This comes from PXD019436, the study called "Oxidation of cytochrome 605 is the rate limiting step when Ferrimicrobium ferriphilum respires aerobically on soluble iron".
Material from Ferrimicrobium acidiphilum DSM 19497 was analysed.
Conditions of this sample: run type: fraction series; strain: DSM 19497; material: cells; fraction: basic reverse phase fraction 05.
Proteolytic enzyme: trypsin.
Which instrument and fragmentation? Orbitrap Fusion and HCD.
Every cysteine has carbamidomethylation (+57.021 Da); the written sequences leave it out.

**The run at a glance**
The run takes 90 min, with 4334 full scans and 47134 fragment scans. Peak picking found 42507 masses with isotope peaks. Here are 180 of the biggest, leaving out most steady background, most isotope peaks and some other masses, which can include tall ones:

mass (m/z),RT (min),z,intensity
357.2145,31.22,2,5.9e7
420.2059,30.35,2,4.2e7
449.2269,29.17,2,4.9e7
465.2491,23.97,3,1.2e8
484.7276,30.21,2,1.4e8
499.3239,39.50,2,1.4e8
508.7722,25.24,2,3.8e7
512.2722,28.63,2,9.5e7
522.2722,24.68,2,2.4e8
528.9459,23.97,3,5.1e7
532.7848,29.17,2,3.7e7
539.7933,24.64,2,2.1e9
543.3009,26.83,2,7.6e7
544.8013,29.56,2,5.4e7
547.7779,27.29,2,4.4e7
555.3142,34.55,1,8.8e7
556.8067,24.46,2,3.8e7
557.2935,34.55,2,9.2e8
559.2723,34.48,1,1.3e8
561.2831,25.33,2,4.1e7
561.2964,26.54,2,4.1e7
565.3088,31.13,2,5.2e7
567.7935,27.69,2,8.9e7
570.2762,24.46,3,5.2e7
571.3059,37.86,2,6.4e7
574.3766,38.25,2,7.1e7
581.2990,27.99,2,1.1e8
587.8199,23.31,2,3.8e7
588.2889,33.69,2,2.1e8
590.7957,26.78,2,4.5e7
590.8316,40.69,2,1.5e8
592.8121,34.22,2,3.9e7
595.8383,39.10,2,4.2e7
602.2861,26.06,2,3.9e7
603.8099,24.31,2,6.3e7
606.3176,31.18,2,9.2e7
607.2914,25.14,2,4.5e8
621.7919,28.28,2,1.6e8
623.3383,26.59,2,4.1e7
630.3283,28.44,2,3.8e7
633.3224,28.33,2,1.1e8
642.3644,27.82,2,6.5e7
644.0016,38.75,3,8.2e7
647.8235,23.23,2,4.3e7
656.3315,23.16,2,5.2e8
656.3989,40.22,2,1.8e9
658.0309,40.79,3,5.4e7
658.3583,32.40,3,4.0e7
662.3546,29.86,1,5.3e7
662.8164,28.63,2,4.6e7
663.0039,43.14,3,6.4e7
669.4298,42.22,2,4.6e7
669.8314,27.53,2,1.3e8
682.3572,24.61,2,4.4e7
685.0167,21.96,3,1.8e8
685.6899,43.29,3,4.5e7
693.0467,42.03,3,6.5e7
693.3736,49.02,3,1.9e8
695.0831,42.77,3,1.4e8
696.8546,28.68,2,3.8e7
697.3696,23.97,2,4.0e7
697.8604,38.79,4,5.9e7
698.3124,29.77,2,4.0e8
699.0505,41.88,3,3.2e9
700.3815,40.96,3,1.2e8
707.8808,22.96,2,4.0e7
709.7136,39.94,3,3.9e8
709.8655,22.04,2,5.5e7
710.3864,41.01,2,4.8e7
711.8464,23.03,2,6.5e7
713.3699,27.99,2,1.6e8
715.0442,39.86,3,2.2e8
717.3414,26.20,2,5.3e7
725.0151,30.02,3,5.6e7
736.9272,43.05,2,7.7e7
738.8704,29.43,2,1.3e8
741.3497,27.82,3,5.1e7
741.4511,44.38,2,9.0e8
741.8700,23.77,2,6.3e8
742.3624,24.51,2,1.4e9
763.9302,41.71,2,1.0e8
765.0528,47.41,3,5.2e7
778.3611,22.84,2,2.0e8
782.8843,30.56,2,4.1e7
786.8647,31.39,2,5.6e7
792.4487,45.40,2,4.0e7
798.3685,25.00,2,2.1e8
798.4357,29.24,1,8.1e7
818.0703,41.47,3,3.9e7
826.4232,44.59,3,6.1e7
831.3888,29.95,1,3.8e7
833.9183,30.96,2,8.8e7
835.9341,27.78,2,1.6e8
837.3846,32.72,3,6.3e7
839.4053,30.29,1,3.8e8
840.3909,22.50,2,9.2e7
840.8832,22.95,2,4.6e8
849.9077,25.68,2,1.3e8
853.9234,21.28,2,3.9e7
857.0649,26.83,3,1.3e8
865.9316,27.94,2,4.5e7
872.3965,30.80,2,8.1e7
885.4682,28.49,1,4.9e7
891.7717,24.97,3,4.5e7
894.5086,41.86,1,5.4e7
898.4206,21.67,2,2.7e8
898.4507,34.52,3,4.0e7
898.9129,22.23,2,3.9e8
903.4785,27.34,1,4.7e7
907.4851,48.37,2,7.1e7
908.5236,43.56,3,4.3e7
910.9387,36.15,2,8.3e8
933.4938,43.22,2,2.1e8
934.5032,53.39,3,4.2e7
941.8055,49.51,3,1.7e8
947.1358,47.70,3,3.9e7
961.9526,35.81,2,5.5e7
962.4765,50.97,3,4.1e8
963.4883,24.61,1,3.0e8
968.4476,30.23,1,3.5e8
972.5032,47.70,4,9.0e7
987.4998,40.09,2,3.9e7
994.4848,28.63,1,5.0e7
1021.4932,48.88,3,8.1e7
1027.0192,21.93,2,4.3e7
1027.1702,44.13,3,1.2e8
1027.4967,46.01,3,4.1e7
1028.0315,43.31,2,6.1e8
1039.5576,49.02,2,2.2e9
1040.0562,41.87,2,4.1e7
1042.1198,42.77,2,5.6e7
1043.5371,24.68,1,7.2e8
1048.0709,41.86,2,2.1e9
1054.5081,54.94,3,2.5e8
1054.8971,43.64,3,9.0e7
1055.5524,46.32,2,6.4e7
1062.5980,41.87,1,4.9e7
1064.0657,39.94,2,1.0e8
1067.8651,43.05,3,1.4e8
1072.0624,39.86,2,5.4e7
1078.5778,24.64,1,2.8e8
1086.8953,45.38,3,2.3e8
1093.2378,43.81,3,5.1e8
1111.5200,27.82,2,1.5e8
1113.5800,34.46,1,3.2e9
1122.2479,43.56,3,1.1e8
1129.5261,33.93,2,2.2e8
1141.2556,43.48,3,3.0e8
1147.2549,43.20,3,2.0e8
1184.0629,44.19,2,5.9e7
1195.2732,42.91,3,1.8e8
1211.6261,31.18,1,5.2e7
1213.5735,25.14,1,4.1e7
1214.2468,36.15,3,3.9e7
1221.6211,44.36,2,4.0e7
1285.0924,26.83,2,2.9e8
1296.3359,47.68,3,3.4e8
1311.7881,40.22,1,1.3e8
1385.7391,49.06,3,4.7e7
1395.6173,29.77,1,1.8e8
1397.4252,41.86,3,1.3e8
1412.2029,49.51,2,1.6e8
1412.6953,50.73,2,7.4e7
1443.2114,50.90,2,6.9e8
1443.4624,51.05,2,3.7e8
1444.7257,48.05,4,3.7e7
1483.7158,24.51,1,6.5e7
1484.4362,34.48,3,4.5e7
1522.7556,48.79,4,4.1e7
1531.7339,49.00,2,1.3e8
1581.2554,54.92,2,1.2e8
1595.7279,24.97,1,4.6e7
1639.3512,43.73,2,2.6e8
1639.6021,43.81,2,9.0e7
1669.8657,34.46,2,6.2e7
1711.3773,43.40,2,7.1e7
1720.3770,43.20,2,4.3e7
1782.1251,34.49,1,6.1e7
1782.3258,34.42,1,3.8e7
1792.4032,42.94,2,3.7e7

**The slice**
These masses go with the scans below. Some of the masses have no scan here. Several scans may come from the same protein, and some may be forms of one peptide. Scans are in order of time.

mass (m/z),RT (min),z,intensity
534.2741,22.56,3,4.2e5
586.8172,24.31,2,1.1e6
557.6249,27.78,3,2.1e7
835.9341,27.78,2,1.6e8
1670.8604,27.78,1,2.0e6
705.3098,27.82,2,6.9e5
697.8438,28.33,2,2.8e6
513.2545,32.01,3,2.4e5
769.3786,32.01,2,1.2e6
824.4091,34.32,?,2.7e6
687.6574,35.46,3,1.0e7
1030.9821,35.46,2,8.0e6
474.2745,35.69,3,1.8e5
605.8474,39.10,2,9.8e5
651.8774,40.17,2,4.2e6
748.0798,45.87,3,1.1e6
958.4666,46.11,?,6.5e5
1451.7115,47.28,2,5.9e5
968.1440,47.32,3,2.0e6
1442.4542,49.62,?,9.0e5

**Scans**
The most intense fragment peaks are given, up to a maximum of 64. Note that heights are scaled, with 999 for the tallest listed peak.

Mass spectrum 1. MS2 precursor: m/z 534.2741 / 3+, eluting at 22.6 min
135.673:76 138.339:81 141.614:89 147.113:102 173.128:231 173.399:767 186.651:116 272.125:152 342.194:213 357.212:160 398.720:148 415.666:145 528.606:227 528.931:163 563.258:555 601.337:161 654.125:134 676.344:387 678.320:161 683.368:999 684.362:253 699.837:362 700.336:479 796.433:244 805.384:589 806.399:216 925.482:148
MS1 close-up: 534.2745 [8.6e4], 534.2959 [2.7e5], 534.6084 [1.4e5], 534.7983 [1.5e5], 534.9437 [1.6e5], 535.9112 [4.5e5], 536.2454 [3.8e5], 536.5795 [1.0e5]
Plausible peptides: {"RYQDIELGDHQVK": "probable, 90%"}
Source protein: Putative FAD-linked oxidoreductase (FEAC_02110, A0A0D8FY07)
What each peak is:
y1: 147.11
y7: 796.43
y7 2+: 398.72
y8: 925.48
b4: 563.26
b5: 676.34
b6: 805.38
b11 2+: 678.32
y3-NH3: 357.21
p-NH3 3+: 528.61

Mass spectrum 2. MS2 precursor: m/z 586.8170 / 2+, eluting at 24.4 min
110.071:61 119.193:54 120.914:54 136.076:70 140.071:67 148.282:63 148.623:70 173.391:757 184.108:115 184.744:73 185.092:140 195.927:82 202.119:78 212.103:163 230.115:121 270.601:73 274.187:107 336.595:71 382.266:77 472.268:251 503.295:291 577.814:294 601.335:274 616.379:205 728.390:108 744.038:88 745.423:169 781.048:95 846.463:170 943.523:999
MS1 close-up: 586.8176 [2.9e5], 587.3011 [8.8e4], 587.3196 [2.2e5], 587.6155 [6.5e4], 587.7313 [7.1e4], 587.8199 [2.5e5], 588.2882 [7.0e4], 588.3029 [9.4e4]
Plausible peptides: {"QTPTEIASVAR": "secure, 99%"}
Source protein: Methylmalonyl-CoA mutase (scpA2, A0A0D8FXC8)
What each peak is:
y5: 503.30
y6: 616.38
y7: 745.42
y8: 846.46
y9: 943.52
y9 2+: 472.27
b2: 230.12
y7-NH3: 728.39
b2-H2O: 212.10
a2: 202.12
p-H2O 2+: 577.81

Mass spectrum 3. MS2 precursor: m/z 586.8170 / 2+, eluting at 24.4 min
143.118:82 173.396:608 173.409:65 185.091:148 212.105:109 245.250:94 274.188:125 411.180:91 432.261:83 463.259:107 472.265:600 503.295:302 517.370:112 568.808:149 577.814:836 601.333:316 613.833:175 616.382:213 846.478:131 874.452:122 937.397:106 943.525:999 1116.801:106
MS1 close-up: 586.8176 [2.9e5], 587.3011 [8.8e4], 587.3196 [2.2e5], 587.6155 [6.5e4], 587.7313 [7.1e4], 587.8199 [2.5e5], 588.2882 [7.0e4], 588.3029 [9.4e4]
The same precursor as scan 2 and at about the same time. The peaks in common include scan 2's y5, y6, y8, y9 and y9 2+.
Plausible peptides: {"QTPTEIASVAR": "secure, 99%"}
Source protein: Methylmalonyl-CoA mutase (scpA2, A0A0D8FXC8)
What each peak is:
y4: 432.26
y5: 503.30
y6: 616.38
y8: 846.48
y9: 943.53
y9 2+: 472.27
y9-H2O 2+: 463.26
b2-H2O: 212.11
b4-NH3: 411.18
p-H2O 2+: 577.81

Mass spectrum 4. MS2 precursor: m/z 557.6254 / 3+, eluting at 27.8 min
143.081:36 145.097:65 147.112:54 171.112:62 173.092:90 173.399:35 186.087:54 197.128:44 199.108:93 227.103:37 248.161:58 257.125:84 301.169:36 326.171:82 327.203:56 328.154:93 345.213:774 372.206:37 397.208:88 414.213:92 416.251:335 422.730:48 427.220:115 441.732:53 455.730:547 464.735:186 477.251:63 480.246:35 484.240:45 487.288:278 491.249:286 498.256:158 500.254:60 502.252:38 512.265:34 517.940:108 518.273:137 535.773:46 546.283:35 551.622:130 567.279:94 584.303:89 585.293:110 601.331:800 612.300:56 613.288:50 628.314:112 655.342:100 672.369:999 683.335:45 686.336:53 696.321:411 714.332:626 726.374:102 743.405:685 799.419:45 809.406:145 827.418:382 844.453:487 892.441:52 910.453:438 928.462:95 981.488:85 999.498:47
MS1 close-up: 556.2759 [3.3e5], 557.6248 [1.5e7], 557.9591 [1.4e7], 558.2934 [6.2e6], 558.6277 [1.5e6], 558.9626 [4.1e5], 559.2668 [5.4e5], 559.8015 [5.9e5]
Plausible peptides: {"TPEVASELTAANAAPTK": "probable, 95%"}
Source protein: Heme-binding protein A (hbpA, A0A0D8FTQ9)
What each peak is:
y1: 147.11
y2: 248.16
y3: 345.21
y4: 416.25
y5: 487.29
y6: 601.33
y6 2+: 301.17
y7: 672.37
y8: 743.41
y8 2+: 372.21
y9: 844.45
y9 2+: 422.73
b2: 199.11
b3: 328.15
b4: 427.22
b5: 498.26
b6: 585.29
b7: 714.33
b8: 827.42
b9: 928.46
b10: 999.50
y3-H2O: 327.20
y6-NH3: 584.30
y7-NH3: 655.34
y8-NH3: 726.37
y9-NH3 2+: 414.21
b5-H2O: 480.25
b6-H2O: 567.28
b7-H2O: 696.32
b8-H2O: 809.41
b9-H2O: 910.45
b10-H2O: 981.49
a2: 171.11
a7: 686.34
a8: 799.42
p-H2O 3+: 551.62
AA internal: 143.08
TA-CO internal: 145.10
TA internal: 173.09
AN internal: 186.09
PE internal: 227.10
AAN internal: 257.13
PEV internal: 326.17
PEVA internal: 397.21
PEVAS internal: 484.24
PEVASE internal: 613.29

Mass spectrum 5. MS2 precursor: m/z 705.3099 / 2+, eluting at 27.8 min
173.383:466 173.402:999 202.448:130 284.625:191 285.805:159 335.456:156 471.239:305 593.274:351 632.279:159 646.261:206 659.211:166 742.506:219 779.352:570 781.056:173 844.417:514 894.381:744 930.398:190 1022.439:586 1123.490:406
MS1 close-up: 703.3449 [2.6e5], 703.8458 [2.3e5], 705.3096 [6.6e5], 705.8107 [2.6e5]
Plausible peptides: {"AGGTTQDWADTMR": "probable, 90%"}
Source protein: Methylmalonyl-CoA mutase (scpA2, A0A0D8FXC8)
What each peak is:
y5: 593.27
y6: 779.35
y7: 894.38
y8: 1022.44
y9: 1123.49
y11-H2O 2+: 632.28

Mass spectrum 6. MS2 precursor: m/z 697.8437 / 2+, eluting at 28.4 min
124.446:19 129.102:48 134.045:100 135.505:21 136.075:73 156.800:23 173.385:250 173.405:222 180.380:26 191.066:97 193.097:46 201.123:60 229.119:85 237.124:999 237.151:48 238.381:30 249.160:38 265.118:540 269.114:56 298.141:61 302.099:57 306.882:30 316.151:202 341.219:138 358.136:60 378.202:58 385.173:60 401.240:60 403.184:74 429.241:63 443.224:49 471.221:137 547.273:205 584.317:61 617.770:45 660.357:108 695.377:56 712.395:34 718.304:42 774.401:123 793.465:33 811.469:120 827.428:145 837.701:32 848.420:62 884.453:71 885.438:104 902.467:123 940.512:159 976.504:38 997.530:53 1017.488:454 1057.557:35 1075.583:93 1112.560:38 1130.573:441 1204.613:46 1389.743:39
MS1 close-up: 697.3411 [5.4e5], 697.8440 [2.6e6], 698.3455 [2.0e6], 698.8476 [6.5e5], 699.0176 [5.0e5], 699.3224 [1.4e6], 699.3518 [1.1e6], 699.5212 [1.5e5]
Plausible peptides: {"TYIDQNLKVEGD": "secure, 99%"}
Source protein: Small ribosomal subunit protein uS13 (rpsM, A0A0D8FWZ7)
What each peak is:
y1: 134.05
y2: 191.07
y5: 547.27
y6: 660.36
y7: 774.40
y8: 902.47
y9: 1017.49
y10: 1130.57
b2: 265.12
b3: 378.20
b7: 848.42
b8: 976.50
b9: 1075.58
b10: 1204.61
y3-H2O: 302.10
y8-H2O: 884.45
y8-NH3: 885.44
y8-NH3 2+: 443.22
y10-H2O: 1112.56
b6-NH3: 718.30
b9-H2O: 1057.56
a2: 237.12
ID-CO internal: 201.12
ID internal: 229.12
DQN internal: 358.14
IDQN internal: 471.22
imm. Y: 136.08

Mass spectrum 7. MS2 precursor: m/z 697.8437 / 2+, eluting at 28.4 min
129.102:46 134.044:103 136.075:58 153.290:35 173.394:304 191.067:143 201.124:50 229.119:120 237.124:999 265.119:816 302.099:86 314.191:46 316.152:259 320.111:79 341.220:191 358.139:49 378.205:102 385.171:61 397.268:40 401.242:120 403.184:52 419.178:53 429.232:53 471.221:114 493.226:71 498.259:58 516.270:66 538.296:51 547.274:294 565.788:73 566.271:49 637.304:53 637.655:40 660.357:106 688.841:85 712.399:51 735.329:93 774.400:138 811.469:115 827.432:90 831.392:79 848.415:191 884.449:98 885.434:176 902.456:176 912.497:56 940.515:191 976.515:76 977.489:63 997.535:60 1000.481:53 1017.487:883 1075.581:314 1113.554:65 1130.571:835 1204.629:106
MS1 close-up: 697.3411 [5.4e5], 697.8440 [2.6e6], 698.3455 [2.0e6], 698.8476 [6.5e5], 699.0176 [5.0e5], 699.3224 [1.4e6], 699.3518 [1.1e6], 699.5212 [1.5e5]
The same precursor as scan 6 and at about the same time. Shared peaks include scan 6's y1, y2, y5, y6, y7, y8, y9 and y10.
Plausible peptides: {"TYIDQNLKVEGD": "secure, 99%"}
Source protein: Small ribosomal subunit protein uS13 (rpsM, A0A0D8FWZ7)
What each peak is:
y1: 134.04
y2: 191.07
y3: 320.11
y4: 419.18
y5: 547.27
y6: 660.36
y7: 774.40
y8: 902.46
y9: 1017.49
y10: 1130.57
y10 2+: 565.79
b2: 265.12
b3: 378.21
b4: 493.23
b6: 735.33
b7: 848.42
b8: 976.52
b9: 1075.58
b9 2+: 538.30
b10: 1204.63
y3-H2O: 302.10
y8-H2O: 884.45
y8-NH3: 885.43
y10-NH3: 1113.55
b7-NH3: 831.39
a2: 237.12
p-H2O 2+: 688.84
ID-CO internal: 201.12
ID internal: 229.12
DQN internal: 358.14
IDQN internal: 471.22
imm. Y: 136.08

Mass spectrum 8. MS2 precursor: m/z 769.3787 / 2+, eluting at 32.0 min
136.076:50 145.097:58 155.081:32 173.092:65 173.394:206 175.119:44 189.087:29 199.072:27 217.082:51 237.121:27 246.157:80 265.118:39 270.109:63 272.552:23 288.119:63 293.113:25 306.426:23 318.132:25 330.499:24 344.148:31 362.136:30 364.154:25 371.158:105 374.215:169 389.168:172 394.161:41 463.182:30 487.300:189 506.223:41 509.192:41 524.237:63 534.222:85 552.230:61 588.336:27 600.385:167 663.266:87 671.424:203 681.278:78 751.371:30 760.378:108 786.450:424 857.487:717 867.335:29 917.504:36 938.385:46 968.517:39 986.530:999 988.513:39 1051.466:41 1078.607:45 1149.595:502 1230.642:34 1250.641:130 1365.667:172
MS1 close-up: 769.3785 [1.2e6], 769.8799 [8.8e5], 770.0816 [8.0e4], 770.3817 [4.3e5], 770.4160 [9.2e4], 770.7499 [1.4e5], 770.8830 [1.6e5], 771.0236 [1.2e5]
Plausible peptides: {"ATDTYEADALLQAR": "secure, 99%"}
Source protein: Putative FAD-linked oxidoreductase (FEAC_02110, A0A0D8FY07)
What each peak is:
y1: 175.12
y2: 246.16
y3: 374.22
y4: 487.30
y5: 600.39
y6: 671.42
y7: 786.45
y8: 857.49
y9: 986.53
y10: 1149.60
y11: 1250.64
y12: 1365.67
b2: 173.09
b3: 288.12
b4: 389.17
b5: 552.23
b6: 681.28
b8: 867.34
b9: 938.39
b10: 1051.47
y9-H2O: 968.52
b2-H2O: 155.08
b3-H2O: 270.11
b4-H2O: 371.16
b5-H2O: 534.22
b6-H2O: 663.27
a2: 145.10
a5: 524.24
p-H2O 2+: 760.38
TD-CO internal: 189.09
TD-H2O internal: 199.07
TD internal: 217.08
TY internal: 265.12
YE internal: 293.11
TDT internal: 318.13
YEA internal: 364.15
TYE internal: 394.16
DTYE internal: 509.19
imm. Y: 136.08

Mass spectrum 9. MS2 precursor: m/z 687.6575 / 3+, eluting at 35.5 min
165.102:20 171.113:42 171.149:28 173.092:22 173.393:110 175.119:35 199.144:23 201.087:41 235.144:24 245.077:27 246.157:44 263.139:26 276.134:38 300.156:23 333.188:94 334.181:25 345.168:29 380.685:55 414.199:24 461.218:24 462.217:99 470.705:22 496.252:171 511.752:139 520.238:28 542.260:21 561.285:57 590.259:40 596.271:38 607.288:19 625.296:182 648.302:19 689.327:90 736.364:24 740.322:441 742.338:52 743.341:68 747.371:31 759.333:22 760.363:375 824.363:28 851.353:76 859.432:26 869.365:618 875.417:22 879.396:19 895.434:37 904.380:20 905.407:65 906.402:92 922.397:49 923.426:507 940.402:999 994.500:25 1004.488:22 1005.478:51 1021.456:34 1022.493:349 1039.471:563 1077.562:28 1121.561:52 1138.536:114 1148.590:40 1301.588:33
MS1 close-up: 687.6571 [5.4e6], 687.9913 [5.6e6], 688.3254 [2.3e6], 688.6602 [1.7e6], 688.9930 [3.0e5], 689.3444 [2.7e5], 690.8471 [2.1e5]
Plausible peptides: {"FQGQEVAYVVAEDEYSAR": "secure, 99%"}
Source protein: Carbon monoxide dehydrogenase large chain (cutL2, A0A0D8FV27)
What each peak is:
y1: 175.12
y2: 246.16
y3: 333.19
y4: 496.25
y5: 625.30
y6: 740.32
y7: 869.37
y8: 940.40
y8 2+: 470.71
y9: 1039.47
y9 2+: 520.24
y10: 1138.54
y11: 1301.59
y13 2+: 736.36
b2: 276.13
b4: 461.22
b5: 590.26
b6: 689.33
b7: 760.36
b8: 923.43
b9: 1022.49
b10: 1121.56
y5-H2O: 607.29
y7-H2O: 851.35
y8-H2O: 922.40
y9-H2O: 1021.46
b7-NH3: 743.34
b8-H2O: 905.41
b8-NH3: 906.40
b9-H2O: 1004.49
b9-NH3: 1005.48
a8: 895.43
a9: 994.50
VA internal: 171.11
VV-CO internal: 171.15
AE-CO internal: 173.09
VV internal: 199.14
AE internal: 201.09
YV-CO internal: 235.14
ED internal: 245.08
YV internal: 263.14
EVA internal: 300.16
GQEV internal: 414.20

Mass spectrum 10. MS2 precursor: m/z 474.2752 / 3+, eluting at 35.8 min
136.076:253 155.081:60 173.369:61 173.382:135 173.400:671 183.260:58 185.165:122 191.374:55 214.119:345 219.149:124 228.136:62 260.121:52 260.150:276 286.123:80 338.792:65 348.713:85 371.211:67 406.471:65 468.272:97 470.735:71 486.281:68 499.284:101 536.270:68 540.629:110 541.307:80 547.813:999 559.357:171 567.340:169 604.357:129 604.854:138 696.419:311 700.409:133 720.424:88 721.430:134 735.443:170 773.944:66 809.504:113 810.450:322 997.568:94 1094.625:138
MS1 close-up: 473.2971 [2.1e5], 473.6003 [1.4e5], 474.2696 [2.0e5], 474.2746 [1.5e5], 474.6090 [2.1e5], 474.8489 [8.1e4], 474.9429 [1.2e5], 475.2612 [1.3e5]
Plausible peptides: {"VNLPGMLHSAILR": "secure, 99%"}
Source protein: Carbon monoxide dehydrogenase large chain (cutL2, A0A0D8FV27)
What each peak is:
y5: 559.36
y6: 696.42
y6 2+: 348.71
y7: 809.50
y9: 997.57
y9 2+: 499.28
y10: 1094.63
y10 2+: 547.81
y11 2+: 604.36
b2: 214.12
p-H2O 3+: 468.27
PG internal: 155.08
NL internal: 228.14
PGM internal: 286.12
PGMLH internal: 536.27
y11 2+ isotope: 604.85

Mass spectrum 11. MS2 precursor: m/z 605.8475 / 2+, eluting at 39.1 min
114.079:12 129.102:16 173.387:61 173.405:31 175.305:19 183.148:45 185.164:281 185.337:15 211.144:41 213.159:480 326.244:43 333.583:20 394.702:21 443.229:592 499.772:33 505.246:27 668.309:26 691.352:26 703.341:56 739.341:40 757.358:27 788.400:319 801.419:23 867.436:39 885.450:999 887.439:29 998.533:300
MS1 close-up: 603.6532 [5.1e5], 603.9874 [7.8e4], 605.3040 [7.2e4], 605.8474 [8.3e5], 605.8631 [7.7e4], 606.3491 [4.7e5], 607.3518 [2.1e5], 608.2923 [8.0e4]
Plausible peptides: {"LVLPPYFYAK": "probable, 85%"}
Source protein: Heme-binding protein A (hbpA, A0A0D8FTQ9)
What each peak is:
y5: 691.35
y6: 788.40
y6 2+: 394.70
y7: 885.45
y7 2+: 443.23
y8: 998.53
y8 2+: 499.77
b2: 213.16
b3: 326.24
y1-H2O: 129.10
a2: 185.16
LP-CO internal: 183.15
LP internal: 211.14
PPYF internal: 505.25
PPYFY internal: 668.31
PPYFYA internal: 739.34

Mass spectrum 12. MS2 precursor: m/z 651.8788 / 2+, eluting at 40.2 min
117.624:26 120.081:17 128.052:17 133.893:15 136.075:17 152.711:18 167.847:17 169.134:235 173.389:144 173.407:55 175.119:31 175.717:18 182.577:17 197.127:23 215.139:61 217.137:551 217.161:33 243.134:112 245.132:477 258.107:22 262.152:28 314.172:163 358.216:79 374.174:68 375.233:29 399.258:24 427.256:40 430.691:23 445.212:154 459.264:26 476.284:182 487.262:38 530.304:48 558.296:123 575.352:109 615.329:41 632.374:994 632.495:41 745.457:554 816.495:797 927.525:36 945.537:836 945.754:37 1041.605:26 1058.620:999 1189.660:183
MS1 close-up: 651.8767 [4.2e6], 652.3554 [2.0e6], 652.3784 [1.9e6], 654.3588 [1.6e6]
Plausible peptides: {"IMLEALGVTLSR": "secure, 99%"}
Source protein: Methylmalonyl-CoA mutase (scpA2, A0A0D8FXC8)
What each peak is:
y1: 175.12
y2: 262.15
y3: 375.23
y4: 476.28
y5: 575.35
y6: 632.37
y7: 745.46
y8: 816.50
y9: 945.54
y10: 1058.62
y11: 1189.66
b2: 245.13
b3: 358.22
b4: 487.26
b5: 558.30
b10: 1041.61
y9-H2O: 927.53
a2: 217.14
a4: 459.26
a5: 530.30
TL-H2O internal: 197.13
TL internal: 215.14
LE internal: 243.13
LEA internal: 314.17
MLE internal: 374.17
LEAL internal: 427.26
MLEA internal: 445.21

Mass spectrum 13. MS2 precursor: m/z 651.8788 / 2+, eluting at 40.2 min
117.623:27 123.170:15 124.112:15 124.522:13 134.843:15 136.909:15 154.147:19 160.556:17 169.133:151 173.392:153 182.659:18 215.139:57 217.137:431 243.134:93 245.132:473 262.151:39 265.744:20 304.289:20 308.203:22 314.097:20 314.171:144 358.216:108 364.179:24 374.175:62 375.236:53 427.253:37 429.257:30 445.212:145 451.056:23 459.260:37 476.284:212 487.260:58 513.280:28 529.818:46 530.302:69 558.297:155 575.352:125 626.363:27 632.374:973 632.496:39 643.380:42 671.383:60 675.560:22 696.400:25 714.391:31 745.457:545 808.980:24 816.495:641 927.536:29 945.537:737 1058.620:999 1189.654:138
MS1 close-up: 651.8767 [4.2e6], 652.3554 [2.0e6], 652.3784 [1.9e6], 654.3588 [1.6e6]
The same precursor as scan 12 and at about the same time. The peaks in common include scan 12's y4, y5, y6, y7, y8, y9, y10 and y11.
Plausible peptides: {"IMLEALGVTLSR": "secure, 99%"}
Source protein: Methylmalonyl-CoA mutase (scpA2, A0A0D8FXC8)
What each peak is:
y2: 262.15
y3: 375.24
y4: 476.28
y5: 575.35
y6: 632.37
y7: 745.46
y8: 816.50
y9: 945.54
y10: 1058.62
y10 2+: 529.82
y11: 1189.65
b2: 245.13
b3: 358.22
b4: 487.26
b5: 558.30
b6: 671.38
y4-NH3: 459.26
a2: 217.14
a5: 530.30
TL internal: 215.14
LE internal: 243.13
LEA internal: 314.17
MLE internal: 374.18
LEAL internal: 427.25
MLEA internal: 445.21

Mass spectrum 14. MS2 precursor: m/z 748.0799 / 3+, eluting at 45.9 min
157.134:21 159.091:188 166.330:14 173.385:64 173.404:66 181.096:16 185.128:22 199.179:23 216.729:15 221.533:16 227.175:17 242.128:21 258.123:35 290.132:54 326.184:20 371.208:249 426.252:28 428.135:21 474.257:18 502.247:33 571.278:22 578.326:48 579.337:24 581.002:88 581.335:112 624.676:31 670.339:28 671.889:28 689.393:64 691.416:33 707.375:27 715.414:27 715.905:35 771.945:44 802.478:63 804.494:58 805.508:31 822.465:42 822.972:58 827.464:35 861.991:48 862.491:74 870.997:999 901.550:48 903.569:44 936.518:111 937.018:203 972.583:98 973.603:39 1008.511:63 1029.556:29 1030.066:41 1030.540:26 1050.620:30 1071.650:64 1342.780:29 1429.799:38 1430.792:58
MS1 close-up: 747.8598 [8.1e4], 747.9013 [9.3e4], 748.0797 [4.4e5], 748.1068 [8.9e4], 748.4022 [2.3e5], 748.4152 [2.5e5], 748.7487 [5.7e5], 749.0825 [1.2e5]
Plausible peptides: {"LAWMPTLSGDVVAVLATDKVR": "secure, 99%"}
Source protein: Carbon monoxide dehydrogenase large chain (cutL2, A0A0D8FV27)
What each peak is:
y6: 689.39
y7: 802.48
y8: 901.55
y9: 972.58
y10: 1071.65
y13: 1342.78
y13 2+: 671.89
y14: 1429.80
y15 2+: 771.95
y16 2+: 822.47
y17 2+: 871.00
y18 2+: 936.52
y18 3+: 624.68
y19 2+: 1029.56
b2: 185.13
b3: 371.21
b4: 502.25
y17-H2O 2+: 861.99
a2: 157.13
a4: 474.26
AW internal: 258.12
imm. W: 159.09
y16 2+ isotope: 822.97
y17-H2O 2+ isotope: 862.49
y18 2+ isotope: 937.02
y19 2+ isotope: 1030.07
y14 isotope: 1430.79

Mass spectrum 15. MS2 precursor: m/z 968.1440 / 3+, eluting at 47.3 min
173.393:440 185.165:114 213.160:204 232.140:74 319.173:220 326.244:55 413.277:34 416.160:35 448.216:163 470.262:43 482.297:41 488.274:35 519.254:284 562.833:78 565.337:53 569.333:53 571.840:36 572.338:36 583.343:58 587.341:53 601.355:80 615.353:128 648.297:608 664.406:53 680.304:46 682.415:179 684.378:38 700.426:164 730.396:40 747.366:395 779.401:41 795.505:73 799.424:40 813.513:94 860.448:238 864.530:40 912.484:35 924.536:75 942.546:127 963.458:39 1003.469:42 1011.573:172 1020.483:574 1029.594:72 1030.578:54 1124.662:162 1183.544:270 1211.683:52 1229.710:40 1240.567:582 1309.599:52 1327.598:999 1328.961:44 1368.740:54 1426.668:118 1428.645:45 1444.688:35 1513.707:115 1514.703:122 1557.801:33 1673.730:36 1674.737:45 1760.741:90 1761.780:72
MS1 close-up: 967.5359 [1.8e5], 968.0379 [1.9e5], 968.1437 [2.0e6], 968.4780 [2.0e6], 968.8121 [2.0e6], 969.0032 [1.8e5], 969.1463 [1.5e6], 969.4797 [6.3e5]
Plausible peptides: {"IVLSSTVLESISCSVSGYCLVEAESGR": "secure, 99%"}
Source protein: Outer membrane protein assembly factor BamB (FEAC_29150, A0A0D8FPZ5)
What each peak is:
y2: 232.14
y3: 319.17
y4: 448.22
y5: 519.25
y6: 648.30
y7: 747.37
y8: 860.45
y9: 1020.48
y10: 1183.54
y11: 1240.57
y12: 1327.60
y13: 1426.67
y14: 1513.71
y15: 1673.73
b2: 213.16
b3: 326.24
b4: 413.28
b6: 601.36
b7: 700.43
b8: 813.51
b9: 942.55
b10: 1029.59
b12: 1229.71
y12-H2O: 1309.60
b5-H2O: 482.30
b6-H2O: 583.34
b7-H2O: 682.42
b8-H2O: 795.51
b9-H2O: 924.54
b10-H2O: 1011.57
b11-H2O: 1124.66
b12-H2O: 1211.68
a2: 185.17
y14 isotope: 1514.70
y15 isotope: 1674.74

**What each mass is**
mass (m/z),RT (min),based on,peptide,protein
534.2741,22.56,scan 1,RYQDIELGDHQVK,Putative FAD-linked oxidoreductase (A0A0D8FY07)
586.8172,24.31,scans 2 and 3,QTPTEIASVAR,scpA2
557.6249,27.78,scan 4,TPEVASELTAANAAPTK,hbpA
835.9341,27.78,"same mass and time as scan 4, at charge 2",TPEVASELTAANAAPTK,hbpA
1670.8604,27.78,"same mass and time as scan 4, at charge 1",TPEVASELTAANAAPTK,hbpA
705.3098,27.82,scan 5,AGGTTQDWADTMR,scpA2
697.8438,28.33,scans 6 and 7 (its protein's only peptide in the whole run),TYIDQNLKVEGD,rpsM (rests on one peptide)
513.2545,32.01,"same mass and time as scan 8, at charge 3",ATDTYEADALLQAR,Putative FAD-linked oxidoreductase (A0A0D8FY07)
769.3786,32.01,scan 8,ATDTYEADALLQAR,Putative FAD-linked oxidoreductase (A0A0D8FY07)
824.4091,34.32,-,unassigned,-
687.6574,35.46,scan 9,FQGQEVAYVVAEDEYSAR,cutL2
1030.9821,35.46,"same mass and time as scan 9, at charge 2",FQGQEVAYVVAEDEYSAR,cutL2
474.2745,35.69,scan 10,VNLPGMLHSAILR,cutL2
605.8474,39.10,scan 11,LVLPPYFYAK,hbpA
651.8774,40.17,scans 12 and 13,IMLEALGVTLSR,scpA2
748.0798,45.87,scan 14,LAWMPTLSGDVVAVLATDKVR,cutL2
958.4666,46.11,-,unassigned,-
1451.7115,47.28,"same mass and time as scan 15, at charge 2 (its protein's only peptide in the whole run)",IVLSSTVLESISCSVSGYCLVEAESGR,Outer membrane protein assembly factor BamB (A0A0D8FPZ5) (rests on one peptide)
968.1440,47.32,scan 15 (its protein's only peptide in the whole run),IVLSSTVLESISCSVSGYCLVEAESGR,Outer membrane protein assembly factor BamB (A0A0D8FPZ5) (rests on one peptide)
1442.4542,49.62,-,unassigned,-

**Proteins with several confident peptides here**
- Scans 1 and 8: 2 peptides of Putative FAD-linked oxidoreductase (FEAC_02110, A0A0D8FY07). These scans cover residues 326-339 and 439-451 of its 474 residues.
- Scans 2, 3, 5, 12 and 13: 3 peptides of Methylmalonyl-CoA mutase (scpA2, A0A0D8FXC8). These scans cover residues 281-292, 478-490 and 565-575 of its 661 residues.
- Scans 4 and 11: 2 peptides of Heme-binding protein A (hbpA, A0A0D8FTQ9). These scans cover residues 365-374 and 439-455 of its 525 residues.
- Scans 9, 10 and 14: 3 peptides of Carbon monoxide dehydrogenase large chain (cutL2, A0A0D8FV27). These scans cover residues 44-56 and 92-130 of its 807 residues.